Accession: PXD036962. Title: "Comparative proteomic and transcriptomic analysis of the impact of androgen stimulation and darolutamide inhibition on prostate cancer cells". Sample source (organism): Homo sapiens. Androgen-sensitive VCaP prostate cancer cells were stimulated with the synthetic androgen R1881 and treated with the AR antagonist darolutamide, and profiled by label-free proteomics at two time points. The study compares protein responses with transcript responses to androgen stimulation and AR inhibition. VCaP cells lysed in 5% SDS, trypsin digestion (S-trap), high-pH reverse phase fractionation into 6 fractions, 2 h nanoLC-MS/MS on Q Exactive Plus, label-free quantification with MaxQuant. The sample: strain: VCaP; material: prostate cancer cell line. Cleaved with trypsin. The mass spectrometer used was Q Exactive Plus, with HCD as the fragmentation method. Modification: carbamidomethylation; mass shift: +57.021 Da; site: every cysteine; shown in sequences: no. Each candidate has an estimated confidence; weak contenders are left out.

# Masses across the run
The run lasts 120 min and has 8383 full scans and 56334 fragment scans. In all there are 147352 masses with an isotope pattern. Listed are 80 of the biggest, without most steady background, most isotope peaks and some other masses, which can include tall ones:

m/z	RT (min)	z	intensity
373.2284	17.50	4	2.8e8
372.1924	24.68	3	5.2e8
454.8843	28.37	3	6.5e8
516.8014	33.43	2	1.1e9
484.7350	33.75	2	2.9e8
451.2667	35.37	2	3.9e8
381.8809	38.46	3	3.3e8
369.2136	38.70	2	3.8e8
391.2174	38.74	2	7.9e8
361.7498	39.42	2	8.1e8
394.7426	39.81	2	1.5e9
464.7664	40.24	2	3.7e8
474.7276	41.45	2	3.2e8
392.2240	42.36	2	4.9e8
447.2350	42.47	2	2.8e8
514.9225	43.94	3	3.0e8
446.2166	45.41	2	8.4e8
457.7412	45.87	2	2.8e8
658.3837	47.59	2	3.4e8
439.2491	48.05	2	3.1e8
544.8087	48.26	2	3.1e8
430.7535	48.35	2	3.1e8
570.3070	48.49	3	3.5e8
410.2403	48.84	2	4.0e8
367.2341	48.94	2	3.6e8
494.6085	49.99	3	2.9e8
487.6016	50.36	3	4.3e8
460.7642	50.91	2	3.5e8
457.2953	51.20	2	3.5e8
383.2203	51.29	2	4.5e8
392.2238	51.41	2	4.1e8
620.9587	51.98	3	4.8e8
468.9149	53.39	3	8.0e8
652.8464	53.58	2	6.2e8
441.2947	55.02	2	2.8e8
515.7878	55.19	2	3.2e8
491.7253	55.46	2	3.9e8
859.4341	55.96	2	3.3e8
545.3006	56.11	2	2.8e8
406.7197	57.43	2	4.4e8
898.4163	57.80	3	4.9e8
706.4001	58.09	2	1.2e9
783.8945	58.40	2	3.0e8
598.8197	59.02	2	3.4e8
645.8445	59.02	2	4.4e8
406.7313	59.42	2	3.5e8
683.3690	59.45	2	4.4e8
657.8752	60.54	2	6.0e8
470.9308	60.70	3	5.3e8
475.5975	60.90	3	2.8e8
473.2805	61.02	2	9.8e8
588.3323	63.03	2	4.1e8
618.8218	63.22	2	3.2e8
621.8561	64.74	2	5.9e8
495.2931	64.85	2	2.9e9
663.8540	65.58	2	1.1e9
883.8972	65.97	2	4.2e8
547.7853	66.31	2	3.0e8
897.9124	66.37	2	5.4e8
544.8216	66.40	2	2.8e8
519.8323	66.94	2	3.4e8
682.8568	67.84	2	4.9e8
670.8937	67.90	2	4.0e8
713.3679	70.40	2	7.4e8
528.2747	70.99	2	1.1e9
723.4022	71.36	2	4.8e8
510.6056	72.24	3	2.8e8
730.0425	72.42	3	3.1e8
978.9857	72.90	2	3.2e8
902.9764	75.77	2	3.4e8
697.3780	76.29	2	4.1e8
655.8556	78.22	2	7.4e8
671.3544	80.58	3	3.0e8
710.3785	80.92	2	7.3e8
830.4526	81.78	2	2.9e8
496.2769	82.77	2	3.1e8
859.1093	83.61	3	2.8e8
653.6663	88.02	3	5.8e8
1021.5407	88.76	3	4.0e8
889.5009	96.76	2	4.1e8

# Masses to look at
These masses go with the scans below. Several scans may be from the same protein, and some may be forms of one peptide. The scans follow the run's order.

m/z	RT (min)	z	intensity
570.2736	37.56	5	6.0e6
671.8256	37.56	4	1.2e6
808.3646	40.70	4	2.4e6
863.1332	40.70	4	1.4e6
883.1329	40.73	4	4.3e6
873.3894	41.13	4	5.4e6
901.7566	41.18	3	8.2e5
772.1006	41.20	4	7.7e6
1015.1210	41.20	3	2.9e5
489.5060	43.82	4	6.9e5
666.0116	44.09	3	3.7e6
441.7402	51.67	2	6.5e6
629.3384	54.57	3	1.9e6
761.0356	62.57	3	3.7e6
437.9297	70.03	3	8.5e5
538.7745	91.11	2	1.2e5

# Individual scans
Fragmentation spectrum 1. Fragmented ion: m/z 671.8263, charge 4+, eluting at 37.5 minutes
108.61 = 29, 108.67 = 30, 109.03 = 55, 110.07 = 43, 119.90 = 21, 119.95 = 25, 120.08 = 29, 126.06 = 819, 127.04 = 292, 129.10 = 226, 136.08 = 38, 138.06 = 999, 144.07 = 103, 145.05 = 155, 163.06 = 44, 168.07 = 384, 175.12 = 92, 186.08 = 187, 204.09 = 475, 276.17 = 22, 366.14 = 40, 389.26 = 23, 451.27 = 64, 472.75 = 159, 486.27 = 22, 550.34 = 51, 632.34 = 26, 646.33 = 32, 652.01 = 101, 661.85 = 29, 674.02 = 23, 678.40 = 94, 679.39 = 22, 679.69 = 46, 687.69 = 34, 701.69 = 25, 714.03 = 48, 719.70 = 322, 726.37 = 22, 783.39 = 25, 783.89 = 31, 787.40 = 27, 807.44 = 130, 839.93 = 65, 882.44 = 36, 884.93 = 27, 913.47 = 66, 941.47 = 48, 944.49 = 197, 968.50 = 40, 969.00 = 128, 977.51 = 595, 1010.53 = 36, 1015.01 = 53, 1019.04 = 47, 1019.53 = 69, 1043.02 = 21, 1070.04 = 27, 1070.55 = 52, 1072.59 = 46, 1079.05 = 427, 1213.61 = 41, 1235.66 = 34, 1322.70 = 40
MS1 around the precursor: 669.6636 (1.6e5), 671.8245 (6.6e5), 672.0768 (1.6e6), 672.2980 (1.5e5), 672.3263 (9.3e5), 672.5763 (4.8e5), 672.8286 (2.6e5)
Candidates:
  KFLN[Glycan:HexNAc2Hex2]ESYKHEQVYIR (fairly confident)
Peak identities:
108.61 = 29 <?>, 108.67 = 30 <?>, 109.03 = 55 <?>, 110.07 = 43 <imm. H>, 119.90 = 21 <?>, 119.95 = 25 <?>, 120.08 = 29 <imm. F>, 126.06 = 819 <?>, 127.04 = 292 <?>, 129.10 = 226 <?>, 136.08 = 38 <imm. Y>, 138.06 = 999 <ox HexNAc fragment>, 144.07 = 103 <ox HexNAc fragment>, 145.05 = 155 <?>, 163.06 = 44 <?>, 168.07 = 384 <ox HexNAc-2H2O>, 175.12 = 92 <y1>, 186.08 = 187 <ox HexNAc-H2O>, 204.09 = 475 <ox HexNAc>, 276.17 = 22 <b2>, 366.14 = 40 <ox HexHexNAc>, 389.26 = 23 <b3>, 451.27 = 64 <y3>, 472.75 = 159 <y7(2+)>, 486.27 = 22 <b4-NH3>, 550.34 = 51 <y4>, 632.34 = 26 <b5>, 646.33 = 32 <?>, 652.01 = 101 <Y0(3+)>, 661.85 = 29 <y10(2+)>, 674.02 = 23 <?>, 678.40 = 94 <y5>, 679.39 = 22 <?>, 679.69 = 46 <?>, 687.69 = 34 <?>, 701.69 = 25 <?>, 714.03 = 48 <?>, 719.70 = 322 <Y1(3+)>, 726.37 = 22 <y11(2+)>, 783.39 = 25 <y12(2+)>, 783.89 = 31 <y12(2+) M+1>, 787.40 = 27 <Y2(3+)>, 807.44 = 130 <y6>, 839.93 = 65 <y13(2+)>, 882.44 = 36 <b7>, 884.93 = 27 <?>, 913.47 = 66 <y14(2+)>, 941.47 = 48 <?>, 944.49 = 197 <y7>, 968.50 = 40 <?>, 969.00 = 128 <?>, 977.51 = 595 <Y0(2+)>, 1010.53 = 36 <b8>, 1015.01 = 53 <?>, 1019.04 = 47 <?>, 1019.53 = 69 <?>, 1043.02 = 21 <?>, 1070.04 = 27 <?>, 1070.55 = 52 <?>, 1072.59 = 46 <y8>, 1079.05 = 427 <Y1(2+)>, 1213.61 = 41 <?>, 1235.66 = 34 <y9>, 1322.70 = 40 <y10>

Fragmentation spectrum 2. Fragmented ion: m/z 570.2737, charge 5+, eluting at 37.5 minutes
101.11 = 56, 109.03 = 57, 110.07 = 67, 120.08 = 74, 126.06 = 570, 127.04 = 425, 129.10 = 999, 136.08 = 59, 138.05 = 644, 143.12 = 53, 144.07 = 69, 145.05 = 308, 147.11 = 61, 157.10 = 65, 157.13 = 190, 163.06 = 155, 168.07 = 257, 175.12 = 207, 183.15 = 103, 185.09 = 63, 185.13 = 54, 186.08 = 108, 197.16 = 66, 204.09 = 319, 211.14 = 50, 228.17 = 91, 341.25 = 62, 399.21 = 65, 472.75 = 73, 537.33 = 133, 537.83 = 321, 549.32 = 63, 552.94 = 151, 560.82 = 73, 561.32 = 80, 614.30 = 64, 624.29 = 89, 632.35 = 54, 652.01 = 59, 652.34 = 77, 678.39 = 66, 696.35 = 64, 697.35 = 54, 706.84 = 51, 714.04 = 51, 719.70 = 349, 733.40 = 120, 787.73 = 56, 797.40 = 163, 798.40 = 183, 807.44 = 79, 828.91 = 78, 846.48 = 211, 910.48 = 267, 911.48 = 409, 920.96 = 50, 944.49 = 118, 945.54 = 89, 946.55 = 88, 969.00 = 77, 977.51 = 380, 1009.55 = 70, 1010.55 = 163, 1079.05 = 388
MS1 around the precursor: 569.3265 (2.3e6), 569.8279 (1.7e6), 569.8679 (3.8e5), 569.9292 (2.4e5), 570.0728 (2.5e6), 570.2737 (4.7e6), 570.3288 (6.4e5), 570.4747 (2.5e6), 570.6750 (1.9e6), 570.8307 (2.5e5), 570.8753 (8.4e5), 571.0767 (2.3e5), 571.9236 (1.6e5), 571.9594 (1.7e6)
Candidates:
  KFLN[Glycan:HexNAc2Hex3]ESYKHEQVYIR at M+1 (fairly confident)
Peak identities:
101.11 = 56 <a1>, 109.03 = 57 <?>, 110.07 = 67 <imm. H>, 120.08 = 74 <imm. F>, 126.06 = 570 <?>, 127.04 = 425 <?>, 129.10 = 999 <?>, 136.08 = 59 <imm. Y>, 138.05 = 644 <ox HexNAc fragment>, 143.12 = 53 <?>, 144.07 = 69 <ox HexNAc fragment>, 145.05 = 308 <?>, 147.11 = 61 <?>, 157.10 = 65 <?>, 157.13 = 190 <?>, 163.06 = 155 <?>, 168.07 = 257 <ox HexNAc-2H2O>, 175.12 = 207 <y1>, 183.15 = 103 <?>, 185.09 = 63 <?>, 185.13 = 54 <?>, 186.08 = 108 <ox HexNAc-H2O>, 197.16 = 66 <?>, 204.09 = 319 <ox HexNAc>, 211.14 = 50 <?>, 228.17 = 91 <?>, 341.25 = 62 <?>, 399.21 = 65 <?>, 472.75 = 73 <y7(2+)>, 537.33 = 133 <?>, 537.83 = 321 <?>, 549.32 = 63 <?>, 552.94 = 151 <?>, 560.82 = 73 <?>, 561.32 = 80 <?>, 614.30 = 64 <?>, 624.29 = 89 <?>, 632.35 = 54 <b5>, 652.01 = 59 <Y0(3+)>, 652.34 = 77 <Y0(3+) M+1>, 678.39 = 66 <y5>, 696.35 = 64 <?>, 697.35 = 54 <?>, 706.84 = 51 <?>, 714.04 = 51 <?>, 719.70 = 349 <Y1(3+)>, 733.40 = 120 <?>, 787.73 = 56 <?>, 797.40 = 163 <?>, 798.40 = 183 <?>, 807.44 = 79 <y6>, 828.91 = 78 <?>, 846.48 = 211 <?>, 910.48 = 267 <?>, 911.48 = 409 <?>, 920.96 = 50 <?>, 944.49 = 118 <y7>, 945.54 = 89 <?>, 946.55 = 88 <?>, 969.00 = 77 <?>, 977.51 = 380 <Y0(2+)>, 1009.55 = 70 <?>, 1010.55 = 163 <?>, 1079.05 = 388 <Y1(2+)>

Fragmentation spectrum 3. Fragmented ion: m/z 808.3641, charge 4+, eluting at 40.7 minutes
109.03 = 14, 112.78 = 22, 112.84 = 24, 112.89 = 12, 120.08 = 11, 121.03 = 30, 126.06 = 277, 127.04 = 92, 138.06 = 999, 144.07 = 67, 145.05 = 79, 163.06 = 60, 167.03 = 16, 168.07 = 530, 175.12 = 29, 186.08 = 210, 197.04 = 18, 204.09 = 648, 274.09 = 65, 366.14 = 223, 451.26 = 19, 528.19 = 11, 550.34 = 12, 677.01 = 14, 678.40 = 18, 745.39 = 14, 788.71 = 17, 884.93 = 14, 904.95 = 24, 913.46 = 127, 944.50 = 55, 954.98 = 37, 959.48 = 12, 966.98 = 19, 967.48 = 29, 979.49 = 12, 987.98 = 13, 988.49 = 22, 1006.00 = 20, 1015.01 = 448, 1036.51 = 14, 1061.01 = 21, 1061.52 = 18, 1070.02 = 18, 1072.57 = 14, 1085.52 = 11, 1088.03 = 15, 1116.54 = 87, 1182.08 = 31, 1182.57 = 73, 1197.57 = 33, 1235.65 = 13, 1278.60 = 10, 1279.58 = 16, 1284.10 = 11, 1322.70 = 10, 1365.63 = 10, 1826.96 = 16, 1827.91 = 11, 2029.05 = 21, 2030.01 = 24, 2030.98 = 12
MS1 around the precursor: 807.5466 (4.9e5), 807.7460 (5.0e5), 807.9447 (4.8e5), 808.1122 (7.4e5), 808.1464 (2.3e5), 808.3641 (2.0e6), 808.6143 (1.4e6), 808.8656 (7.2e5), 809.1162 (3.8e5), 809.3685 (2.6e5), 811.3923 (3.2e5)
Candidates:
  FLN[Glycan:HexNAc3Hex4Fuc1]ESYKHEQVYIR at M+1 (fairly confident)
Peak identities:
109.03 = 14 <?>, 112.78 = 22 <?>, 112.84 = 24 <?>, 112.89 = 12 <?>, 120.08 = 11 <imm. F>, 121.03 = 30 <?>, 126.06 = 277 <?>, 127.04 = 92 <?>, 138.06 = 999 <ox HexNAc fragment>, 144.07 = 67 <ox HexNAc fragment>, 145.05 = 79 <?>, 163.06 = 60 <?>, 167.03 = 16 <?>, 168.07 = 530 <ox HexNAc-2H2O>, 175.12 = 29 <y1>, 186.08 = 210 <ox HexNAc-H2O>, 197.04 = 18 <?>, 204.09 = 648 <ox HexNAc>, 274.09 = 65 <?>, 366.14 = 223 <ox HexHexNAc>, 451.26 = 19 <y3>, 528.19 = 11 <ox Hex2HexNAc>, 550.34 = 12 <y4>, 677.01 = 14 <Y1(3+)>, 678.40 = 18 <y5>, 745.39 = 14 <?>, 788.71 = 17 <?>, 884.93 = 14 <?>, 904.95 = 24 <?>, 913.46 = 127 <Y0(2+)>, 944.50 = 55 <y7>, 954.98 = 37 <?>, 959.48 = 12 <?>, 966.98 = 19 <?>, 967.48 = 29 <?>, 979.49 = 12 <?>, 987.98 = 13 <?>, 988.49 = 22 <?>, 1006.00 = 20 <?>, 1015.01 = 448 <Y1(2+)>, 1036.51 = 14 <?>, 1061.01 = 21 <?>, 1061.52 = 18 <?>, 1070.02 = 18 <?>, 1072.57 = 14 <y8>, 1085.52 = 11 <?>, 1088.03 = 15 <Y1+Fuc(2+)>, 1116.54 = 87 <Y2(2+)>, 1182.08 = 31 <?>, 1182.57 = 73 <?>, 1197.57 = 33 <Y3(2+)>, 1235.65 = 13 <y9>, 1278.60 = 10 <Y4(2+)>, 1279.58 = 16 <?>, 1284.10 = 11 <?>, 1322.70 = 10 <y10>, 1365.63 = 10 <?>, 1826.96 = 16 <?>, 1827.91 = 11 <?>, 2029.05 = 21 <?>, 2030.01 = 24 <?>, 2030.98 = 12 <?>

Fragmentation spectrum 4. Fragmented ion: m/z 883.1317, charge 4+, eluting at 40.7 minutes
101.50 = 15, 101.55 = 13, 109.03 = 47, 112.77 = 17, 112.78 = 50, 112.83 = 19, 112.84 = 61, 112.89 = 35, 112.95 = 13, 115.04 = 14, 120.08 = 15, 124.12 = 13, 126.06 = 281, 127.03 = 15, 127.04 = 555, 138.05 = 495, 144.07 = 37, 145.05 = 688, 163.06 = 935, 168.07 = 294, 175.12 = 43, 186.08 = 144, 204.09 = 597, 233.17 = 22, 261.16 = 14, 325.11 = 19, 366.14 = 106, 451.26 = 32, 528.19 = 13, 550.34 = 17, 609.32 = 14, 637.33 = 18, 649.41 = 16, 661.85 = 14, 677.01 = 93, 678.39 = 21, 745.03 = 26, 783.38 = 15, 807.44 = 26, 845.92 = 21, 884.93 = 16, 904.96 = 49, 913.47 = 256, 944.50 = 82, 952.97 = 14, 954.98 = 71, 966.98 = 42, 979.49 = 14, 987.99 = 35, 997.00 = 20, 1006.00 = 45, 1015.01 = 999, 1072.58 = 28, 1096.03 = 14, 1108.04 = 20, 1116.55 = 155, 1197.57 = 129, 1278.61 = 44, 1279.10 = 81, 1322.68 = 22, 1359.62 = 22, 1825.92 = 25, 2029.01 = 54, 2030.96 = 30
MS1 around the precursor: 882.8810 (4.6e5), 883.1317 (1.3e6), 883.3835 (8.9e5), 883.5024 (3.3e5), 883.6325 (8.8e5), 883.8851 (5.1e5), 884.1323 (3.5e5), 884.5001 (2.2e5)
Candidates:
  FLN[Glycan:HexNAc2Hex8]ESYKHEQVYIR at M+1 (fairly confident)
Peak identities:
101.50 = 15 <?>, 101.55 = 13 <?>, 109.03 = 47 <?>, 112.77 = 17 <?>, 112.78 = 50 <?>, 112.83 = 19 <?>, 112.84 = 61 <?>, 112.89 = 35 <?>, 112.95 = 13 <?>, 115.04 = 14 <?>, 120.08 = 15 <imm. F>, 124.12 = 13 <?>, 126.06 = 281 <?>, 127.03 = 15 <?>, 127.04 = 555 <?>, 138.05 = 495 <ox HexNAc fragment>, 144.07 = 37 <ox HexNAc fragment>, 145.05 = 688 <?>, 163.06 = 935 <?>, 168.07 = 294 <ox HexNAc-2H2O>, 175.12 = 43 <y1>, 186.08 = 144 <ox HexNAc-H2O>, 204.09 = 597 <ox HexNAc>, 233.17 = 22 <a2>, 261.16 = 14 <b2>, 325.11 = 19 <?>, 366.14 = 106 <ox HexHexNAc>, 451.26 = 32 <y3>, 528.19 = 13 <ox Hex2HexNAc>, 550.34 = 17 <y4>, 609.32 = 14 <y9-H2O(2+)>, 637.33 = 18 <?>, 649.41 = 16 <?>, 661.85 = 14 <y10(2+)>, 677.01 = 93 <Y1(3+)>, 678.39 = 21 <y5>, 745.03 = 26 <?>, 783.38 = 15 <y12(2+)>, 807.44 = 26 <y6>, 845.92 = 21 <?>, 884.93 = 16 <?>, 904.96 = 49 <?>, 913.47 = 256 <Y0(2+)>, 944.50 = 82 <y7>, 952.97 = 14 <?>, 954.98 = 71 <?>, 966.98 = 42 <?>, 979.49 = 14 <?>, 987.99 = 35 <?>, 997.00 = 20 <?>, 1006.00 = 45 <?>, 1015.01 = 999 <Y1(2+)>, 1072.58 = 28 <y8>, 1096.03 = 14 <?>, 1108.04 = 20 <?>, 1116.55 = 155 <Y2(2+)>, 1197.57 = 129 <Y3(2+)>, 1278.61 = 44 <Y4(2+)>, 1279.10 = 81 <Y4(2+) M+1>, 1322.68 = 22 <y10>, 1359.62 = 22 <Y5(2+)>, 1825.92 = 25 <Y0>, 2029.01 = 54 <Y1>, 2030.96 = 30 <?>

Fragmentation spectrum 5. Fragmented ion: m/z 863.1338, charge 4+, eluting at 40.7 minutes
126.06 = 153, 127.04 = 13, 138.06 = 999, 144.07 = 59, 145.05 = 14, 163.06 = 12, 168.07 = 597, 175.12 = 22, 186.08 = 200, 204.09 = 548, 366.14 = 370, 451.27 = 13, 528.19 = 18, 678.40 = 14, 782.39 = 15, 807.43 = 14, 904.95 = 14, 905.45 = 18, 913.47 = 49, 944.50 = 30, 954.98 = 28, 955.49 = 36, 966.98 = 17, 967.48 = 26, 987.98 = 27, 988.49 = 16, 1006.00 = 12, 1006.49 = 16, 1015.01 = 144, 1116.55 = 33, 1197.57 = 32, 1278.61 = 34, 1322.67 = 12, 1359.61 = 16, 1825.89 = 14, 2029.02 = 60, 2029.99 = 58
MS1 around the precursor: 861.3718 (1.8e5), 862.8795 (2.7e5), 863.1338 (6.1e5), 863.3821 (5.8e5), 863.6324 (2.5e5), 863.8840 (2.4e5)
Candidates:
  FLN[Glycan:HexNAc4Hex5]ESYKHEQVYIR at M+1 (fairly confident)
Peak identities:
126.06 = 153 <?>, 127.04 = 13 <?>, 138.06 = 999 <ox HexNAc fragment>, 144.07 = 59 <ox HexNAc fragment>, 145.05 = 14 <?>, 163.06 = 12 <?>, 168.07 = 597 <ox HexNAc-2H2O>, 175.12 = 22 <y1>, 186.08 = 200 <ox HexNAc-H2O>, 204.09 = 548 <ox HexNAc>, 366.14 = 370 <ox HexHexNAc>, 451.27 = 13 <y3>, 528.19 = 18 <ox Hex2HexNAc>, 678.40 = 14 <y5>, 782.39 = 15 <?>, 807.43 = 14 <y6>, 904.95 = 14 <?>, 905.45 = 18 <?>, 913.47 = 49 <Y0(2+)>, 944.50 = 30 <y7>, 954.98 = 28 <?>, 955.49 = 36 <?>, 966.98 = 17 <?>, 967.48 = 26 <?>, 987.98 = 27 <?>, 988.49 = 16 <?>, 1006.00 = 12 <?>, 1006.49 = 16 <?>, 1015.01 = 144 <Y1(2+)>, 1116.55 = 33 <Y2(2+)>, 1197.57 = 32 <Y3(2+)>, 1278.61 = 34 <Y4(2+)>, 1322.67 = 12 <y10>, 1359.61 = 16 <Y5(2+)>, 1825.89 = 14 <?>, 2029.02 = 60 <Y1>, 2029.99 = 58 <?>

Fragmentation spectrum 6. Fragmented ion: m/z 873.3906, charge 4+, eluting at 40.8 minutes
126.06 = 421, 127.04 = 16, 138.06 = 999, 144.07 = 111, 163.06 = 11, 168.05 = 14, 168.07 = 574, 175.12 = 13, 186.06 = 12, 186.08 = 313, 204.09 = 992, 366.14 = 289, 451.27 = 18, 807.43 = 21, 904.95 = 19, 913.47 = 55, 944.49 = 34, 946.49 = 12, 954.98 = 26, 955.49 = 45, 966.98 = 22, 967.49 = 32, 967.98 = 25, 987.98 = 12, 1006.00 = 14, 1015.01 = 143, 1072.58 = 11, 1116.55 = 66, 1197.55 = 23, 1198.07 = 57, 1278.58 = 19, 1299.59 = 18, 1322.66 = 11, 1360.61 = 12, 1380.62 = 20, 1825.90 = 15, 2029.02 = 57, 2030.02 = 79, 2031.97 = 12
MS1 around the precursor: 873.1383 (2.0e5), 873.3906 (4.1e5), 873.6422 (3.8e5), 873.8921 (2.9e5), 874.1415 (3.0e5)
Candidates:
  FLN[Glycan:HexNAc5Hex4]ESYKHEQVYIR at M+1 (fairly confident)
Peak identities:
126.06 = 421 <?>, 127.04 = 16 <?>, 138.06 = 999 <ox HexNAc fragment>, 144.07 = 111 <ox HexNAc fragment>, 163.06 = 11 <?>, 168.05 = 14 <?>, 168.07 = 574 <ox HexNAc-2H2O>, 175.12 = 13 <y1>, 186.06 = 12 <?>, 186.08 = 313 <ox HexNAc-H2O>, 204.09 = 992 <ox HexNAc>, 366.14 = 289 <ox HexHexNAc>, 451.27 = 18 <y3>, 807.43 = 21 <y6>, 904.95 = 19 <?>, 913.47 = 55 <Y0(2+)>, 944.49 = 34 <y7>, 946.49 = 12 <?>, 954.98 = 26 <?>, 955.49 = 45 <?>, 966.98 = 22 <?>, 967.49 = 32 <?>, 967.98 = 25 <?>, 987.98 = 12 <?>, 1006.00 = 14 <?>, 1015.01 = 143 <Y1(2+)>, 1072.58 = 11 <y8>, 1116.55 = 66 <Y2(2+)>, 1197.55 = 23 <Y3(2+)>, 1198.07 = 57 <?>, 1278.58 = 19 <Y4(2+)>, 1299.59 = 18 <?>, 1322.66 = 11 <y10>, 1360.61 = 12 <?>, 1380.62 = 20 <?>, 1825.90 = 15 <Y0>, 2029.02 = 57 <Y1>, 2030.02 = 79 <Y1 M+1>, 2031.97 = 12 <?>

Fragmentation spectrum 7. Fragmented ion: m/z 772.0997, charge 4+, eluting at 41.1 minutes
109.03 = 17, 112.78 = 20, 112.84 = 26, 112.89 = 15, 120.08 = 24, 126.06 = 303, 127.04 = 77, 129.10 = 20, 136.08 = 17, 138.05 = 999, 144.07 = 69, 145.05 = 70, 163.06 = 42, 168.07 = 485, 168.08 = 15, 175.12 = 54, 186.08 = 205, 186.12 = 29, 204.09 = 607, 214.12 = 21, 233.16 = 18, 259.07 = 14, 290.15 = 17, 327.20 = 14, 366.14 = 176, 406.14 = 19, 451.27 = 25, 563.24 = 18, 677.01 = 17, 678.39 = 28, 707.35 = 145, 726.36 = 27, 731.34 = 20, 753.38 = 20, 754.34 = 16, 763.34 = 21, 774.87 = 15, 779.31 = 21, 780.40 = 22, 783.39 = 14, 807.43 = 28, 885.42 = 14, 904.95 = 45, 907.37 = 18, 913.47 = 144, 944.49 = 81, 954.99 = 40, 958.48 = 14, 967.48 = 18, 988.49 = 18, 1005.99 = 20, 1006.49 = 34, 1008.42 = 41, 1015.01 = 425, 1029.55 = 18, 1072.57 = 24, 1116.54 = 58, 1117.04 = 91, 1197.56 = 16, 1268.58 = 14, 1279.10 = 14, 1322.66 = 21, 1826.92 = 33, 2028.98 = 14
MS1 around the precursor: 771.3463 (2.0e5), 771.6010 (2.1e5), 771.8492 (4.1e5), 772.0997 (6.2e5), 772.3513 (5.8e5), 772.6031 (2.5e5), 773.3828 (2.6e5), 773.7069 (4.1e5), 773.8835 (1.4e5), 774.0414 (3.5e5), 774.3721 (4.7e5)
Candidates:
  FLN[Glycan:HexNAc3Hex4]ESYKHEQVYIR at M+2 (fairly confident)
Peak identities:
109.03 = 17 <?>, 112.78 = 20 <?>, 112.84 = 26 <?>, 112.89 = 15 <?>, 120.08 = 24 <imm. F>, 126.06 = 303 <?>, 127.04 = 77 <?>, 129.10 = 20 <?>, 136.08 = 17 <imm. Y>, 138.05 = 999 <ox HexNAc fragment>, 144.07 = 69 <ox HexNAc fragment>, 145.05 = 70 <?>, 163.06 = 42 <?>, 168.07 = 485 <ox HexNAc-2H2O>, 168.08 = 15 <?>, 175.12 = 54 <y1>, 186.08 = 205 <ox HexNAc-H2O>, 186.12 = 29 <?>, 204.09 = 607 <ox HexNAc>, 214.12 = 21 <?>, 233.16 = 18 <a2>, 259.07 = 14 <?>, 290.15 = 17 <?>, 327.20 = 14 <?>, 366.14 = 176 <ox HexHexNAc>, 406.14 = 19 <?>, 451.27 = 25 <y3>, 563.24 = 18 <?>, 677.01 = 17 <Y1(3+)>, 678.39 = 28 <y5>, 707.35 = 145 <?>, 726.36 = 27 <y11(2+)>, 731.34 = 20 <?>, 753.38 = 20 <?>, 754.34 = 16 <b6>, 763.34 = 21 <?>, 774.87 = 15 <y12-NH3(2+)>, 779.31 = 21 <?>, 780.40 = 22 <?>, 783.39 = 14 <y12(2+)>, 807.43 = 28 <?>, 885.42 = 14 <?>, 904.95 = 45 <?>, 907.37 = 18 <?>, 913.47 = 144 <Y0(2+)>, 944.49 = 81 <y7>, 954.99 = 40 <?>, 958.48 = 14 <?>, 967.48 = 18 <?>, 988.49 = 18 <?>, 1005.99 = 20 <?>, 1006.49 = 34 <?>, 1008.42 = 41 <?>, 1015.01 = 425 <Y1(2+)>, 1029.55 = 18 <?>, 1072.57 = 24 <?>, 1116.54 = 58 <Y2(2+)>, 1117.04 = 91 <Y2(2+) M+1>, 1197.56 = 16 <Y3(2+)>, 1268.58 = 14 <?>, 1279.10 = 14 <?>, 1322.66 = 21 <?>, 1826.92 = 33 <?>, 2028.98 = 14 <Y1>

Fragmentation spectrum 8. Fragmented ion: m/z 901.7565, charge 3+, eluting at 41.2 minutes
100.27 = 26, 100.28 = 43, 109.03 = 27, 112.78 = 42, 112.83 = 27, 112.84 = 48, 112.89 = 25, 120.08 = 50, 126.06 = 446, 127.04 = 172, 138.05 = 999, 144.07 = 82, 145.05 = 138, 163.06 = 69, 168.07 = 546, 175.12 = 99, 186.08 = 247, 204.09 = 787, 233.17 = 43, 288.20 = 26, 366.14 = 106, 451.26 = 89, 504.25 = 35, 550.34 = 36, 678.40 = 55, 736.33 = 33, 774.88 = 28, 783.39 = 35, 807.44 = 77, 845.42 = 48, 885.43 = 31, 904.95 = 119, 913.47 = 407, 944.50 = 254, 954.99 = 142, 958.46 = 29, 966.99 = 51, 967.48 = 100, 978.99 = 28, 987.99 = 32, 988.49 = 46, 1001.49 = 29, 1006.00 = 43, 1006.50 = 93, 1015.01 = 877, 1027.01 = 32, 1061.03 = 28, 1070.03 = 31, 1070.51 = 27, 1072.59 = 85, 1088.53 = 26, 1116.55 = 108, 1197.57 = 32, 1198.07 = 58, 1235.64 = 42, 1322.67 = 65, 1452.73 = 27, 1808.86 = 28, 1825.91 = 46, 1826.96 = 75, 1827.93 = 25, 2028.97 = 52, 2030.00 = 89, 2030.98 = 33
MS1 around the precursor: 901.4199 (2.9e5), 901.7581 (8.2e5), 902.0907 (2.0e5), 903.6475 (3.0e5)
Candidates:
  FLN[Glycan:HexNAc2Hex2Fuc1]ESYKHEQVYIR at M+1 (fairly confident)
Peak identities:
100.27 = 26 <?>, 100.28 = 43 <?>, 109.03 = 27 <?>, 112.78 = 42 <?>, 112.83 = 27 <?>, 112.84 = 48 <?>, 112.89 = 25 <?>, 120.08 = 50 <imm. F>, 126.06 = 446 <?>, 127.04 = 172 <?>, 138.05 = 999 <ox HexNAc fragment>, 144.07 = 82 <ox HexNAc fragment>, 145.05 = 138 <?>, 163.06 = 69 <?>, 168.07 = 546 <ox HexNAc-2H2O>, 175.12 = 99 <y1>, 186.08 = 247 <ox HexNAc-H2O>, 204.09 = 787 <ox HexNAc>, 233.17 = 43 <a2>, 288.20 = 26 <y2>, 366.14 = 106 <ox HexHexNAc>, 451.26 = 89 <y3>, 504.25 = 35 <b4>, 550.34 = 36 <y4>, 678.40 = 55 <y5>, 736.33 = 33 <b6-H2O>, 774.88 = 28 <y12-NH3(2+)>, 783.39 = 35 <y12(2+)>, 807.44 = 77 <y6>, 845.42 = 48 <?>, 885.43 = 31 <?>, 904.95 = 119 <?>, 913.47 = 407 <Y0(2+)>, 944.50 = 254 <y7>, 954.99 = 142 <?>, 958.46 = 29 <?>, 966.99 = 51 <?>, 967.48 = 100 <?>, 978.99 = 28 <?>, 987.99 = 32 <?>, 988.49 = 46 <?>, 1001.49 = 29 <b8-H2O>, 1006.00 = 43 <?>, 1006.50 = 93 <?>, 1015.01 = 877 <Y1(2+)>, 1027.01 = 32 <?>, 1061.03 = 28 <?>, 1070.03 = 31 <?>, 1070.51 = 27 <?>, 1072.59 = 85 <y8>, 1088.53 = 26 <?>, 1116.55 = 108 <Y2(2+)>, 1197.57 = 32 <Y3(2+)>, 1198.07 = 58 <Y3(2+) M+1>, 1235.64 = 42 <y9>, 1322.67 = 65 <y10>, 1452.73 = 27 <?>, 1808.86 = 28 <?>, 1825.91 = 46 <Y0>, 1826.96 = 75 <?>, 1827.93 = 25 <?>, 2028.97 = 52 <Y1>, 2030.00 = 89 <?>, 2030.98 = 33 <?>

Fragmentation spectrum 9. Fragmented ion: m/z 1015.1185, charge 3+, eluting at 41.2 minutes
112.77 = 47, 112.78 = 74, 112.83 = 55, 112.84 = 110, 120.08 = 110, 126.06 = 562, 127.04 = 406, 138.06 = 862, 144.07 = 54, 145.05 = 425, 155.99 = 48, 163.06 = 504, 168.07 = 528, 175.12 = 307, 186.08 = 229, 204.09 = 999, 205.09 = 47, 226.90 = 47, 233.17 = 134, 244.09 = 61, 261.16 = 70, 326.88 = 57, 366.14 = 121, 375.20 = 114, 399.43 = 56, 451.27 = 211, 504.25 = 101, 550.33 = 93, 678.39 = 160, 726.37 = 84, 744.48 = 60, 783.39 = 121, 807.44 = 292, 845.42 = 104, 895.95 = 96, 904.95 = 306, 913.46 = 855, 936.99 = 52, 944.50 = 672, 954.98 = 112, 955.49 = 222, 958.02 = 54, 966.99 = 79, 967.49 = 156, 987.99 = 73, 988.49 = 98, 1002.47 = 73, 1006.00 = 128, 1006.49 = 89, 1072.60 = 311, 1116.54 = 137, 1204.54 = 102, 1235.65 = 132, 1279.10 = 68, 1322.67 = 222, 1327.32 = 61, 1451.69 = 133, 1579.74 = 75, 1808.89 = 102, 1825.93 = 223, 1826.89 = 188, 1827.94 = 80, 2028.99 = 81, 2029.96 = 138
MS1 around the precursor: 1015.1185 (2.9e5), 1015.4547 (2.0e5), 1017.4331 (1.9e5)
Candidates:
  FLN[Glycan:HexNAc2Hex5]ESYKHEQVYIR at M+1 (fairly confident)
Peak identities:
112.77 = 47 <?>, 112.78 = 74 <?>, 112.83 = 55 <?>, 112.84 = 110 <?>, 120.08 = 110 <imm. F>, 126.06 = 562 <?>, 127.04 = 406 <?>, 138.06 = 862 <ox HexNAc fragment>, 144.07 = 54 <ox HexNAc fragment>, 145.05 = 425 <?>, 155.99 = 48 <?>, 163.06 = 504 <?>, 168.07 = 528 <ox HexNAc-2H2O>, 175.12 = 307 <y1>, 186.08 = 229 <ox HexNAc-H2O>, 204.09 = 999 <ox HexNAc>, 205.09 = 47 <?>, 226.90 = 47 <?>, 233.17 = 134 <a2>, 244.09 = 61 <int. NE>, 261.16 = 70 <b2>, 326.88 = 57 <?>, 366.14 = 121 <ox HexHexNAc>, 375.20 = 114 <b3>, 399.43 = 56 <?>, 451.27 = 211 <y3>, 504.25 = 101 <b4>, 550.33 = 93 <y4>, 678.39 = 160 <y5>, 726.37 = 84 <y11(2+)>, 744.48 = 60 <?>, 783.39 = 121 <y12(2+)>, 807.44 = 292 <y6>, 845.42 = 104 <?>, 895.95 = 96 <?>, 904.95 = 306 <?>, 913.46 = 855 <Y0(2+)>, 936.99 = 52 <?>, 944.50 = 672 <y7>, 954.98 = 112 <?>, 955.49 = 222 <?>, 958.02 = 54 <?>, 966.99 = 79 <?>, 967.49 = 156 <?>, 987.99 = 73 <?>, 988.49 = 98 <?>, 1002.47 = 73 <b8-NH3>, 1006.00 = 128 <?>, 1006.49 = 89 <?>, 1072.60 = 311 <y8>, 1116.54 = 137 <Y2(2+)>, 1204.54 = 102 <?>, 1235.65 = 132 <y9>, 1279.10 = 68 <?>, 1322.67 = 222 <y10>, 1327.32 = 61 <?>, 1451.69 = 133 <?>, 1579.74 = 75 <?>, 1808.89 = 102 <?>, 1825.93 = 223 <Y0>, 1826.89 = 188 <?>, 1827.94 = 80 <?>, 2028.99 = 81 <Y1>, 2029.96 = 138 <?>

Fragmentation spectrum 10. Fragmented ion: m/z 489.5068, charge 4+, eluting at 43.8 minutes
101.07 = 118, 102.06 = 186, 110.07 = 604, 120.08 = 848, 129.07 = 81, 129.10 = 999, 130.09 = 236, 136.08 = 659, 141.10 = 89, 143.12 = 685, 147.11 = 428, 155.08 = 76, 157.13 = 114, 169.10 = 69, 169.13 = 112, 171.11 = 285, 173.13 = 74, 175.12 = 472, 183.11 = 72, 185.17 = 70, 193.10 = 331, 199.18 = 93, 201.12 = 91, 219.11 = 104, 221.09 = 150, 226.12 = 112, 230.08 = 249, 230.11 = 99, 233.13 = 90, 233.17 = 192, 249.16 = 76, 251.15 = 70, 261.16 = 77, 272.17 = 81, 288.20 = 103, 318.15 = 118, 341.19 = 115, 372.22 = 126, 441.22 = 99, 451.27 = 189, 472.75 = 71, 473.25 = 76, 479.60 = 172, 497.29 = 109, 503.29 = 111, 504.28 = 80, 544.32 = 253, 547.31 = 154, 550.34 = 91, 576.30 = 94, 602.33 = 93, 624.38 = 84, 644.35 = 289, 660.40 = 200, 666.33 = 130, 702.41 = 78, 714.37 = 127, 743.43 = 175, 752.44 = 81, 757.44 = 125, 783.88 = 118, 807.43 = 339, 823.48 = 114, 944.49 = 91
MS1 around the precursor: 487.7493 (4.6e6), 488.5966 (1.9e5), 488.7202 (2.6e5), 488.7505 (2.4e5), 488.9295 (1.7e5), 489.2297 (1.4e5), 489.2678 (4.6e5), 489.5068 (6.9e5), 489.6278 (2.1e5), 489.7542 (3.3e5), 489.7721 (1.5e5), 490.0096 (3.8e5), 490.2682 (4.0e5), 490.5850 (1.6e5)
Candidates:
  KFLN[Deamidated]ESYKHEQVYIR (fairly confident)
Peak identities:
101.07 = 118 <imm. Q>, 102.06 = 186 <imm. E>, 110.07 = 604 <imm. H>, 120.08 = 848 <imm. F>, 129.07 = 81 <?>, 129.10 = 999 <?>, 130.09 = 236 <?>, 136.08 = 659 <imm. Y>, 141.10 = 89 <?>, 143.12 = 685 <?>, 147.11 = 428 <?>, 155.08 = 76 <?>, 157.13 = 114 <?>, 169.10 = 69 <?>, 169.13 = 112 <?>, 171.11 = 285 <?>, 173.13 = 74 <?>, 175.12 = 472 <y1>, 183.11 = 72 <?>, 185.17 = 70 <?>, 193.10 = 331 <?>, 199.18 = 93 <?>, 201.12 = 91 <?>, 219.11 = 104 <?>, 221.09 = 150 <?>, 226.12 = 112 <?>, 230.08 = 249 <?>, 230.11 = 99 <?>, 233.13 = 90 <?>, 233.17 = 192 <?>, 249.16 = 76 <?>, 251.15 = 70 <?>, 261.16 = 77 <?>, 272.17 = 81 <?>, 288.20 = 103 <y2>, 318.15 = 118 <?>, 341.19 = 115 <?>, 372.22 = 126 <?>, 441.22 = 99 <?>, 451.27 = 189 <y3>, 472.75 = 71 <y7(2+)>, 473.25 = 76 <y7(2+) M+1>, 479.60 = 172 <?>, 497.29 = 109 <?>, 503.29 = 111 <?>, 504.28 = 80 <b4>, 544.32 = 253 <?>, 547.31 = 154 <?>, 550.34 = 91 <y4>, 576.30 = 94 <?>, 602.33 = 93 <?>, 624.38 = 84 <?>, 644.35 = 289 <?>, 660.40 = 200 <?>, 666.33 = 130 <?>, 702.41 = 78 <?>, 714.37 = 127 <?>, 743.43 = 175 <?>, 752.44 = 81 <?>, 757.44 = 125 <?>, 783.88 = 118 <y12(2+)>, 807.43 = 339 <y6>, 823.48 = 114 <?>, 944.49 = 91 <y7>

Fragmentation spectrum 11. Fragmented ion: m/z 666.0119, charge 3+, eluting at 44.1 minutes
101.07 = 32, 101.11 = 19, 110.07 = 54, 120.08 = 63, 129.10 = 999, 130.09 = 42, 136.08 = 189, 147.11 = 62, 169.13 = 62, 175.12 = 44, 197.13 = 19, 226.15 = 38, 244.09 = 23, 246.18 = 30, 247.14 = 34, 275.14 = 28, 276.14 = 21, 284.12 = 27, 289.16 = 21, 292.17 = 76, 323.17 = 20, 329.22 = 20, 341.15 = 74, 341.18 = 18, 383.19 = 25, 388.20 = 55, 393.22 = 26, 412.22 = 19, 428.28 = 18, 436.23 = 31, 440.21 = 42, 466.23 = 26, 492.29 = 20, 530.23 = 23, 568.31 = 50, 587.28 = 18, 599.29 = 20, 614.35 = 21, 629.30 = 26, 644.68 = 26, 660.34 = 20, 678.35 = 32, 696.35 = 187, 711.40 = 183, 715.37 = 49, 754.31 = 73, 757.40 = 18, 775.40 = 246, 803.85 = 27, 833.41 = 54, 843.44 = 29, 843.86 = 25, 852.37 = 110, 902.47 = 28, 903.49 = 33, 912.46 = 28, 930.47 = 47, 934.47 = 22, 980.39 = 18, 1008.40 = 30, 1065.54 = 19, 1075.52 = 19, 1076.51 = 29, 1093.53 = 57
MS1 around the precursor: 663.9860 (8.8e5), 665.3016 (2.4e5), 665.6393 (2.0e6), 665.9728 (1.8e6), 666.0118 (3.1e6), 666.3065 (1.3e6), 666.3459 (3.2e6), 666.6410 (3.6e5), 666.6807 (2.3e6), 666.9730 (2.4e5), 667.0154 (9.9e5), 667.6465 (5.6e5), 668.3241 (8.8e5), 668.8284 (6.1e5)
Candidates:
  KPDQVFQSYKPGEVM[Oxidation]VK (confident)
Peak identities:
101.07 = 32 <imm. Q>, 101.11 = 19 <a1>, 110.07 = 54 <?>, 120.08 = 63 <imm. F>, 129.10 = 999 <y1-H2O>, 130.09 = 42 <y1-NH3>, 136.08 = 189 <imm. Y>, 147.11 = 62 <y1>, 169.13 = 62 <?>, 175.12 = 44 <?>, 197.13 = 19 <?>, 226.15 = 38 <b2>, 244.09 = 23 <?>, 246.18 = 30 <y2>, 247.14 = 34 <?>, 275.14 = 28 <?>, 276.14 = 21 <?>, 284.12 = 27 <int. PGE>, 289.16 = 21 <?>, 292.17 = 76 <?>, 323.17 = 20 <b3-H2O>, 329.22 = 20 <y3-CH4SO>, 341.15 = 74 <int. PDQ>, 341.18 = 18 <b3>, 383.19 = 25 <int. PGEV>, 388.20 = 55 <y7(2+)>, 393.22 = 26 <y3>, 412.22 = 19 <int. KPGE>, 428.28 = 18 <y4-CH4SO>, 436.23 = 31 <?>, 440.21 = 42 <int. PDQV>, 466.23 = 26 <?>, 492.29 = 20 <y4>, 530.23 = 23 <int. PGEVM[Oxidation]>, 568.31 = 50 <b5>, 587.28 = 18 <int. PDQVF>, 599.29 = 20 <?>, 614.35 = 21 <y6-CH4SO>, 629.30 = 26 <int. PGEVM[Oxidation]V>, 644.68 = 26 <precursor-CH4SO(3+)>, 660.34 = 20 <precursor-NH3(3+)>, 678.35 = 32 <y6>, 696.35 = 187 <?>, 711.40 = 183 <y7-CH4SO>, 715.37 = 49 <b6>, 754.31 = 73 <?>, 757.40 = 18 <?>, 775.40 = 246 <y7>, 803.85 = 27 <?>, 833.41 = 54 <?>, 843.44 = 29 <?>, 843.86 = 25 <?>, 852.37 = 110 <?>, 902.47 = 28 <a8>, 903.49 = 33 <y8>, 912.46 = 28 <b8-H2O>, 930.47 = 47 <b8>, 934.47 = 22 <y16(2+)>, 980.39 = 18 <?>, 1008.40 = 30 <?>, 1065.54 = 19 <a9>, 1075.52 = 19 <b9-H2O>, 1076.51 = 29 <b9-NH3>, 1093.53 = 57 <b9>

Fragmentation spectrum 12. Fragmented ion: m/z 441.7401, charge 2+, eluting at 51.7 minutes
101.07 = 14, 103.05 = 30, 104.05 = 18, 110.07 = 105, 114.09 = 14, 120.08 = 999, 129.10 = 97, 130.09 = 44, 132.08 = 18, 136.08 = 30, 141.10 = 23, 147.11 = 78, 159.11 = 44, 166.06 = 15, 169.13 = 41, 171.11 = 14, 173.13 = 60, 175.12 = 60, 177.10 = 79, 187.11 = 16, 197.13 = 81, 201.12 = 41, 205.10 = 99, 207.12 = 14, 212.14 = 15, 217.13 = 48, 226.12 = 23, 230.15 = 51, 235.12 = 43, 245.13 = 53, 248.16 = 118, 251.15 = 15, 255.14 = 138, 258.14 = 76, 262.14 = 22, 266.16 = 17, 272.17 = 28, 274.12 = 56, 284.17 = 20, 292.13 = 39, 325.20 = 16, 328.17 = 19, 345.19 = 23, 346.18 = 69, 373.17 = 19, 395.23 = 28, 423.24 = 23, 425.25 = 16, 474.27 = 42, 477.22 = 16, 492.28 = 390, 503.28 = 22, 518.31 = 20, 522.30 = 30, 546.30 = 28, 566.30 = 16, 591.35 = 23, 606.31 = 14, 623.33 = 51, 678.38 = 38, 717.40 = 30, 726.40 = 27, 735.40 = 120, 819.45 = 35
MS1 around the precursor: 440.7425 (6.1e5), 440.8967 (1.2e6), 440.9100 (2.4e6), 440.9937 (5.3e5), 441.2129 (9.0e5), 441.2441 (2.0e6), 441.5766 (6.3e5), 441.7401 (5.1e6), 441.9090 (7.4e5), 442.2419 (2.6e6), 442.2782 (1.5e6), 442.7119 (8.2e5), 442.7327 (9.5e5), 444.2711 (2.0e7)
Candidates:
  FGSVPFTK (confident)
Peak identities:
101.07 = 14 <?>, 103.05 = 30 <?>, 104.05 = 18 <?>, 110.07 = 105 <?>, 114.09 = 14 <?>, 120.08 = 999 <imm. F>, 129.10 = 97 <y1-H2O>, 130.09 = 44 <y1-NH3>, 132.08 = 18 <?>, 136.08 = 30 <?>, 141.10 = 23 <?>, 147.11 = 78 <y1>, 159.11 = 44 <int. SV-CO>, 166.06 = 15 <?>, 169.13 = 41 <int. VP-CO>, 171.11 = 14 <?>, 173.13 = 60 <?>, 175.12 = 60 <?>, 177.10 = 79 <a2>, 187.11 = 16 <int. SV>, 197.13 = 81 <int. VP>, 201.12 = 41 <?>, 205.10 = 99 <b2>, 207.12 = 14 <?>, 212.14 = 15 <?>, 217.13 = 48 <int. PF-CO>, 226.12 = 23 <?>, 230.15 = 51 <y2-H2O>, 235.12 = 43 <?>, 245.13 = 53 <int. PF>, 248.16 = 118 <y2>, 251.15 = 15 <?>, 255.14 = 138 <?>, 258.14 = 76 <?>, 262.14 = 22 <?>, 266.16 = 17 <?>, 272.17 = 28 <?>, 274.12 = 56 <b3-H2O>, 284.17 = 20 <?>, 292.13 = 39 <b3>, 325.20 = 16 <?>, 328.17 = 19 <int. PFT-H2O>, 345.19 = 23 <?>, 346.18 = 69 <int. PFT>, 373.17 = 19 <?>, 395.23 = 28 <y3>, 423.24 = 23 <?>, 425.25 = 16 <?>, 474.27 = 42 <y4-H2O>, 477.22 = 16 <?>, 492.28 = 390 <y4>, 503.28 = 22 <?>, 518.31 = 20 <?>, 522.30 = 30 <?>, 546.30 = 28 <?>, 566.30 = 16 <?>, 591.35 = 23 <y5>, 606.31 = 14 <?>, 623.33 = 51 <?>, 678.38 = 38 <y6>, 717.40 = 30 <y7-H2O>, 726.40 = 27 <?>, 735.40 = 120 <y7>, 819.45 = 35 <?>

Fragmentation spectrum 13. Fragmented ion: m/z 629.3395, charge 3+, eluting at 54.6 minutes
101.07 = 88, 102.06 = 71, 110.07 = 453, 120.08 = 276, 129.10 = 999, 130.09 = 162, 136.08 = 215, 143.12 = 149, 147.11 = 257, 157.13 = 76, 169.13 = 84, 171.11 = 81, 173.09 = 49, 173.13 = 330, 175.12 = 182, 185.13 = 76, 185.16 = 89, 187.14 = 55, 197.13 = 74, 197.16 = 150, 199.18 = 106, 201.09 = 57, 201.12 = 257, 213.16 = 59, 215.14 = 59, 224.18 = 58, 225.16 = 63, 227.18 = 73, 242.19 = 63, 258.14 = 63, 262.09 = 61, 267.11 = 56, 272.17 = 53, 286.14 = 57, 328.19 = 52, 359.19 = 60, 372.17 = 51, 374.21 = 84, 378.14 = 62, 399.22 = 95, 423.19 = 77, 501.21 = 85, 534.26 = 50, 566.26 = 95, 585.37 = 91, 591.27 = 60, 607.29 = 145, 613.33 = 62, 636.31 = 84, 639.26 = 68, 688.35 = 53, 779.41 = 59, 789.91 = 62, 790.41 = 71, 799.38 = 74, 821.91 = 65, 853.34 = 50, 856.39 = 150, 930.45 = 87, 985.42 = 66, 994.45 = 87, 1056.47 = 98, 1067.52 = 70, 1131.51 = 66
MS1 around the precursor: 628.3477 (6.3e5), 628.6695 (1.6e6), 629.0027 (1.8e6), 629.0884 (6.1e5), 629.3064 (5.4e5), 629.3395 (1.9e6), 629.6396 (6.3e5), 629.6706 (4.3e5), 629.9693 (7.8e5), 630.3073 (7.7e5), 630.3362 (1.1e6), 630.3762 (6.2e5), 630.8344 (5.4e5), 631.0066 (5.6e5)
Candidates:
  KLLVDAIHNQLTDM[Oxidation]EK at M+2 (fairly confident)
Peak identities:
101.07 = 88 <imm. Q>, 102.06 = 71 <imm. E>, 110.07 = 453 <imm. H>, 120.08 = 276 <?>, 129.10 = 999 <y1-H2O>, 130.09 = 162 <y1-NH3>, 136.08 = 215 <?>, 143.12 = 149 <?>, 147.11 = 257 <y1>, 157.13 = 76 <?>, 169.13 = 84 <b3-H2O(2+)>, 171.11 = 81 <?>, 173.09 = 49 <?>, 173.13 = 330 <?>, 175.12 = 182 <?>, 185.13 = 76 <?>, 185.16 = 89 <?>, 187.14 = 55 <?>, 197.13 = 74 <?>, 197.16 = 150 <?>, 199.18 = 106 <?>, 201.09 = 57 <?>, 201.12 = 257 <?>, 213.16 = 59 <?>, 215.14 = 59 <?>, 224.18 = 58 <b2-H2O>, 225.16 = 63 <b2-NH3>, 227.18 = 73 <?>, 242.19 = 63 <b2>, 258.14 = 63 <y2-H2O>, 262.09 = 61 <?>, 267.11 = 56 <?>, 272.17 = 53 <?>, 286.14 = 57 <int. VDA>, 328.19 = 52 <int. LVD>, 359.19 = 60 <y3-CH4SO>, 372.17 = 51 <?>, 374.21 = 84 <?>, 378.14 = 62 <?>, 399.22 = 95 <int. LVDA>, 423.19 = 77 <y3>, 501.21 = 85 <?>, 534.26 = 50 <y9-CH4SO(2+)>, 566.26 = 95 <y9(2+)>, 585.37 = 91 <?>, 591.27 = 60 <?>, 607.29 = 145 <?>, 613.33 = 62 <?>, 636.31 = 84 <?>, 639.26 = 68 <y5>, 688.35 = 53 <y6-CH4SO>, 779.41 = 59 <?>, 789.91 = 62 <y14-CH4SO(2+)>, 790.41 = 71 <y14-CH4SO(2+) M+1>, 799.38 = 74 <?>, 821.91 = 65 <y14(2+)>, 853.34 = 50 <?>, 856.39 = 150 <?>, 930.45 = 87 <y8-CH4SO>, 985.42 = 66 <?>, 994.45 = 87 <y8>, 1056.47 = 98 <?>, 1067.52 = 70 <y9-CH4SO>, 1131.51 = 66 <y9>

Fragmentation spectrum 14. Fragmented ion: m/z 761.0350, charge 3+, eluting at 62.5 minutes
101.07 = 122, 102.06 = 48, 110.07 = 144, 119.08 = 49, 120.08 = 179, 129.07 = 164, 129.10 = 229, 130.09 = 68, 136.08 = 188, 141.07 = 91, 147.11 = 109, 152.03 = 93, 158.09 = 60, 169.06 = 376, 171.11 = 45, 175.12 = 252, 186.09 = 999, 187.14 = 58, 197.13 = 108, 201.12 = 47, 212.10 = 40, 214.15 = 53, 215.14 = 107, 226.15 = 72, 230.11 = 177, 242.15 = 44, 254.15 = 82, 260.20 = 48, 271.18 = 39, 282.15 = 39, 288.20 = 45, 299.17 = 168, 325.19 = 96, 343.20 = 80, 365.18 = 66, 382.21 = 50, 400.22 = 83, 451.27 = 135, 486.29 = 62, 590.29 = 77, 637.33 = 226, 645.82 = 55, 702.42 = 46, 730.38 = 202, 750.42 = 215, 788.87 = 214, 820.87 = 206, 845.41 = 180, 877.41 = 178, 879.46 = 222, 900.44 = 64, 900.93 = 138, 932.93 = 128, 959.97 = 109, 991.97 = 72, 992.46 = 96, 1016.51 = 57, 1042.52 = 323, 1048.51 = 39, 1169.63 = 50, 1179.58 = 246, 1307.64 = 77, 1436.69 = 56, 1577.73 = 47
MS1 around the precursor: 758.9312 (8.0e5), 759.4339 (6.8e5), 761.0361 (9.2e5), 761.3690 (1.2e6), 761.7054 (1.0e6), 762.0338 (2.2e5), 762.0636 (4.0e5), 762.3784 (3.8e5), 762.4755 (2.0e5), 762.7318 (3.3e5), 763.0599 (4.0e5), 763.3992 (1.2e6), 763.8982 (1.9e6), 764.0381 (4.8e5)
Candidates:
  GQLTQLGM[Oxidation]EQHYELGEYIR (confident)
Peak identities:
101.07 = 122 <imm. Q>, 102.06 = 48 <imm. E>, 110.07 = 144 <imm. H>, 119.08 = 49 <?>, 120.08 = 179 <?>, 129.07 = 164 <?>, 129.10 = 229 <?>, 130.09 = 68 <?>, 136.08 = 188 <imm. Y>, 141.07 = 91 <?>, 147.11 = 109 <?>, 152.03 = 93 <?>, 158.09 = 60 <a2>, 169.06 = 376 <b2-NH3>, 171.11 = 45 <int. LG>, 175.12 = 252 <y1>, 186.09 = 999 <b2>, 187.14 = 58 <int. LT-CO>, 197.13 = 108 <int. LT-H2O>, 201.12 = 47 <?>, 212.10 = 40 <int. TQ-H2O>, 214.15 = 53 <int. QL-CO>, 215.14 = 107 <int. LT>, 226.15 = 72 <?>, 230.11 = 177 <int. TQ>, 242.15 = 44 <int. QL>, 254.15 = 82 <?>, 260.20 = 48 <?>, 271.18 = 39 <a3>, 282.15 = 39 <b3-NH3>, 288.20 = 45 <y2>, 299.17 = 168 <b3>, 325.19 = 96 <int. QLT-H2O>, 343.20 = 80 <int. QLT>, 365.18 = 66 <?>, 382.21 = 50 <b4-H2O>, 400.22 = 83 <b4>, 451.27 = 135 <y3>, 486.29 = 62 <?>, 590.29 = 77 <y9(2+)>, 637.33 = 226 <y5>, 645.82 = 55 <y10-NH3(2+)>, 702.42 = 46 <?>, 730.38 = 202 <?>, 750.42 = 215 <y6>, 788.87 = 214 <y13-CH4SO(2+)>, 820.87 = 206 <y13(2+)>, 845.41 = 180 <b8>, 877.41 = 178 <y14(2+)>, 879.46 = 222 <y7>, 900.44 = 64 <?>, 900.93 = 138 <?>, 932.93 = 128 <y15-NH3(2+)>, 959.97 = 109 <y16-CH4SO(2+)>, 991.97 = 72 <y16(2+)>, 992.46 = 96 <y16(2+) M+1>, 1016.51 = 57 <y17-CH4SO(2+)>, 1042.52 = 323 <y8>, 1048.51 = 39 <y17(2+)>, 1169.63 = 50 <?>, 1179.58 = 246 <y9>, 1307.64 = 77 <y10>, 1436.69 = 56 <y11>, 1577.73 = 47 <?>

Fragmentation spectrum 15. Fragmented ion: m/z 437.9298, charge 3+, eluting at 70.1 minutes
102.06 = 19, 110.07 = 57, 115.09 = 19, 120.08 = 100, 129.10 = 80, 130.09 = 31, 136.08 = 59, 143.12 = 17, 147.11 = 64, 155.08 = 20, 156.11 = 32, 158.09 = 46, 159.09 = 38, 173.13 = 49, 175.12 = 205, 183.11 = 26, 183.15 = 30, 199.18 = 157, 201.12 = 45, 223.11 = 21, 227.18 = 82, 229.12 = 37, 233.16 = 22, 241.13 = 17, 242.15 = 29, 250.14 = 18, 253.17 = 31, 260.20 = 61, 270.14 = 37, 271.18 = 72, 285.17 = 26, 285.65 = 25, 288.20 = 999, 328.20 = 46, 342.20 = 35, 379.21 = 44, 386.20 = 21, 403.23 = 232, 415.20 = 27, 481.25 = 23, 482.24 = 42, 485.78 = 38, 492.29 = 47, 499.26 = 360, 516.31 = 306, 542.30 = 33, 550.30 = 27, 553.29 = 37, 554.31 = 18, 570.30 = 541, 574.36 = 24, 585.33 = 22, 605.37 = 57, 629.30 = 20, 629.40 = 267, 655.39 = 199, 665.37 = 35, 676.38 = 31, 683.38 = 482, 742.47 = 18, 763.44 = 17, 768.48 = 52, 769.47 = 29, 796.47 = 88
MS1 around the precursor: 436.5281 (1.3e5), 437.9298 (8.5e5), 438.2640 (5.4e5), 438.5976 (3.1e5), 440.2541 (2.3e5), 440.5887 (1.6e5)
Candidates:
  QRVDALLLDLR (confident)
Peak identities:
102.06 = 19 <?>, 110.07 = 57 <?>, 115.09 = 19 <?>, 120.08 = 100 <?>, 129.10 = 80 <?>, 130.09 = 31 <?>, 136.08 = 59 <?>, 143.12 = 17 <?>, 147.11 = 64 <?>, 155.08 = 20 <?>, 156.11 = 32 <?>, 158.09 = 46 <y1-NH3>, 159.09 = 38 <?>, 173.13 = 49 <?>, 175.12 = 205 <y1>, 183.11 = 26 <?>, 183.15 = 30 <?>, 199.18 = 157 <int. LL-CO>, 201.12 = 45 <int. LD-CO>, 223.11 = 21 <?>, 227.18 = 82 <int. LL>, 229.12 = 37 <int. LD>, 233.16 = 22 <?>, 241.13 = 17 <b4-H2O(2+)>, 242.15 = 29 <?>, 250.14 = 18 <b4(2+)>, 253.17 = 31 <?>, 260.20 = 61 <?>, 270.14 = 37 <?>, 271.18 = 72 <y2-NH3>, 285.17 = 26 <b2>, 285.65 = 25 <b5(2+)>, 288.20 = 999 <y2>, 328.20 = 46 <?>, 342.20 = 35 <int. LLD>, 379.21 = 44 <?>, 386.20 = 21 <y3-NH3>, 403.23 = 232 <y3>, 415.20 = 27 <?>, 481.25 = 23 <b4-H2O>, 482.24 = 42 <b4-NH3>, 485.78 = 38 <?>, 492.29 = 47 <?>, 499.26 = 360 <b4>, 516.31 = 306 <y4>, 542.30 = 33 <a5>, 550.30 = 27 <?>, 553.29 = 37 <?>, 554.31 = 18 <?>, 570.30 = 541 <b5>, 574.36 = 24 <?>, 585.33 = 22 <?>, 605.37 = 57 <?>, 629.30 = 20 <?>, 629.40 = 267 <y5>, 655.39 = 199 <a6>, 665.37 = 35 <b6-H2O>, 676.38 = 31 <?>, 683.38 = 482 <b6>, 742.47 = 18 <?>, 763.44 = 17 <?>, 768.48 = 52 <a7>, 769.47 = 29 <?>, 796.47 = 88 <b7>

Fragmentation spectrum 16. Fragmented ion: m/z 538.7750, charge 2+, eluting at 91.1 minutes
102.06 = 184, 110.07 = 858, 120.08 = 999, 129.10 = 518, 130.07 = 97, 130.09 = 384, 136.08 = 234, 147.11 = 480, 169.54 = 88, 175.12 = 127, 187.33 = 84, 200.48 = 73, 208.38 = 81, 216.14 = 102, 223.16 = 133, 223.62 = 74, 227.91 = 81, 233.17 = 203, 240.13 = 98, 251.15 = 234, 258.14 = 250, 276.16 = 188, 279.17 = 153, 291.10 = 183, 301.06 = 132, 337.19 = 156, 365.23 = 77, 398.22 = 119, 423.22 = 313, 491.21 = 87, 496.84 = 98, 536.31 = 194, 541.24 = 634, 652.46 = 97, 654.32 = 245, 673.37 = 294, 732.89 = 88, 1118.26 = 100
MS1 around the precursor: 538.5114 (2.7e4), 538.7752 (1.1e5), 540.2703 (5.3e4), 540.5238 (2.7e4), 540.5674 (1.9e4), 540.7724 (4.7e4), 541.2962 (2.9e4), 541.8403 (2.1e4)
Candidates:
  [Formyl]-DFLHLFEK (fairly confident)
Peak identities:
102.06 = 184 <imm. E>, 110.07 = 858 <imm. H>, 120.08 = 999 <imm. F>, 129.10 = 518 <y1-H2O>, 130.07 = 97 <?>, 130.09 = 384 <y1-NH3>, 136.08 = 234 <?>, 147.11 = 480 <y1>, 169.54 = 88 <?>, 175.12 = 127 <?>, 187.33 = 84 <?>, 200.48 = 73 <?>, 208.38 = 81 <?>, 216.14 = 102 <?>, 223.16 = 133 <int. LH-CO>, 223.62 = 74 <?>, 227.91 = 81 <?>, 233.17 = 203 <?>, 240.13 = 98 <?>, 251.15 = 234 <int. LH>, 258.14 = 250 <y2-H2O>, 276.16 = 188 <y2>, 279.17 = 153 <?>, 291.10 = 183 <b2>, 301.06 = 132 <?>, 337.19 = 156 <y5(2+)>, 365.23 = 77 <?>, 398.22 = 119 <int. FLH>, 423.22 = 313 <y3>, 491.21 = 87 <?>, 496.84 = 98 <?>, 536.31 = 194 <y4>, 541.24 = 634 <b4>, 652.46 = 97 <?>, 654.32 = 245 <b5>, 673.37 = 294 <y5>, 732.89 = 88 <?>, 1118.26 = 100 <?>

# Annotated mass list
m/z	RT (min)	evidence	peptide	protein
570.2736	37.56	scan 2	KFLN[Glycan:HexNAc2Hex3]ESYKHEQVYIR at M+1	ACP3
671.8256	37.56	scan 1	KFLN[Glycan:HexNAc2Hex2]ESYKHEQVYIR	ACP3
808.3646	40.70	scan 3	FLN[Glycan:HexNAc3Hex4Fuc1]ESYKHEQVYIR at M+1	ACP3
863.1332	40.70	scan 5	FLN[Glycan:HexNAc4Hex5]ESYKHEQVYIR at M+1	ACP3
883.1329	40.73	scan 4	FLN[Glycan:HexNAc2Hex8]ESYKHEQVYIR at M+1	ACP3
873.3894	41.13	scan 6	FLN[Glycan:HexNAc5Hex4]ESYKHEQVYIR at M+1	ACP3
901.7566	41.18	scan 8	FLN[Glycan:HexNAc2Hex2Fuc1]ESYKHEQVYIR at M+1	ACP3
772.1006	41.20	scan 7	FLN[Glycan:HexNAc3Hex4]ESYKHEQVYIR at M+2	ACP3
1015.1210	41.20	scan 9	FLN[Glycan:HexNAc2Hex5]ESYKHEQVYIR at M+1	ACP3
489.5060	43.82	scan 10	KFLN[Deamidated]ESYKHEQVYIR	ACP3
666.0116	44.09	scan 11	KPDQVFQSYKPGEVM[Oxidation]VK	USP47
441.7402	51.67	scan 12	FGSVPFTK	EXOC7
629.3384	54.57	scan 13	KLLVDAIHNQLTDM[Oxidation]EK at M+2	UFSP2
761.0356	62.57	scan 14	GQLTQLGM[Oxidation]EQHYELGEYIR	ACP3
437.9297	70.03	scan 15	QRVDALLLDLR	MED6
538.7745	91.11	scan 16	[Formyl]-DFLHLFEK	GTPBP10

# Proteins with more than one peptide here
- Scans 1, 2, 3, 4, 5, 6, 7, 8, 9, 10 and 14: 3 peptides of Prostatic acid phosphatase (ACP3, P15309). These scans cover residues 68-86 and 91-105 of its 386 residues.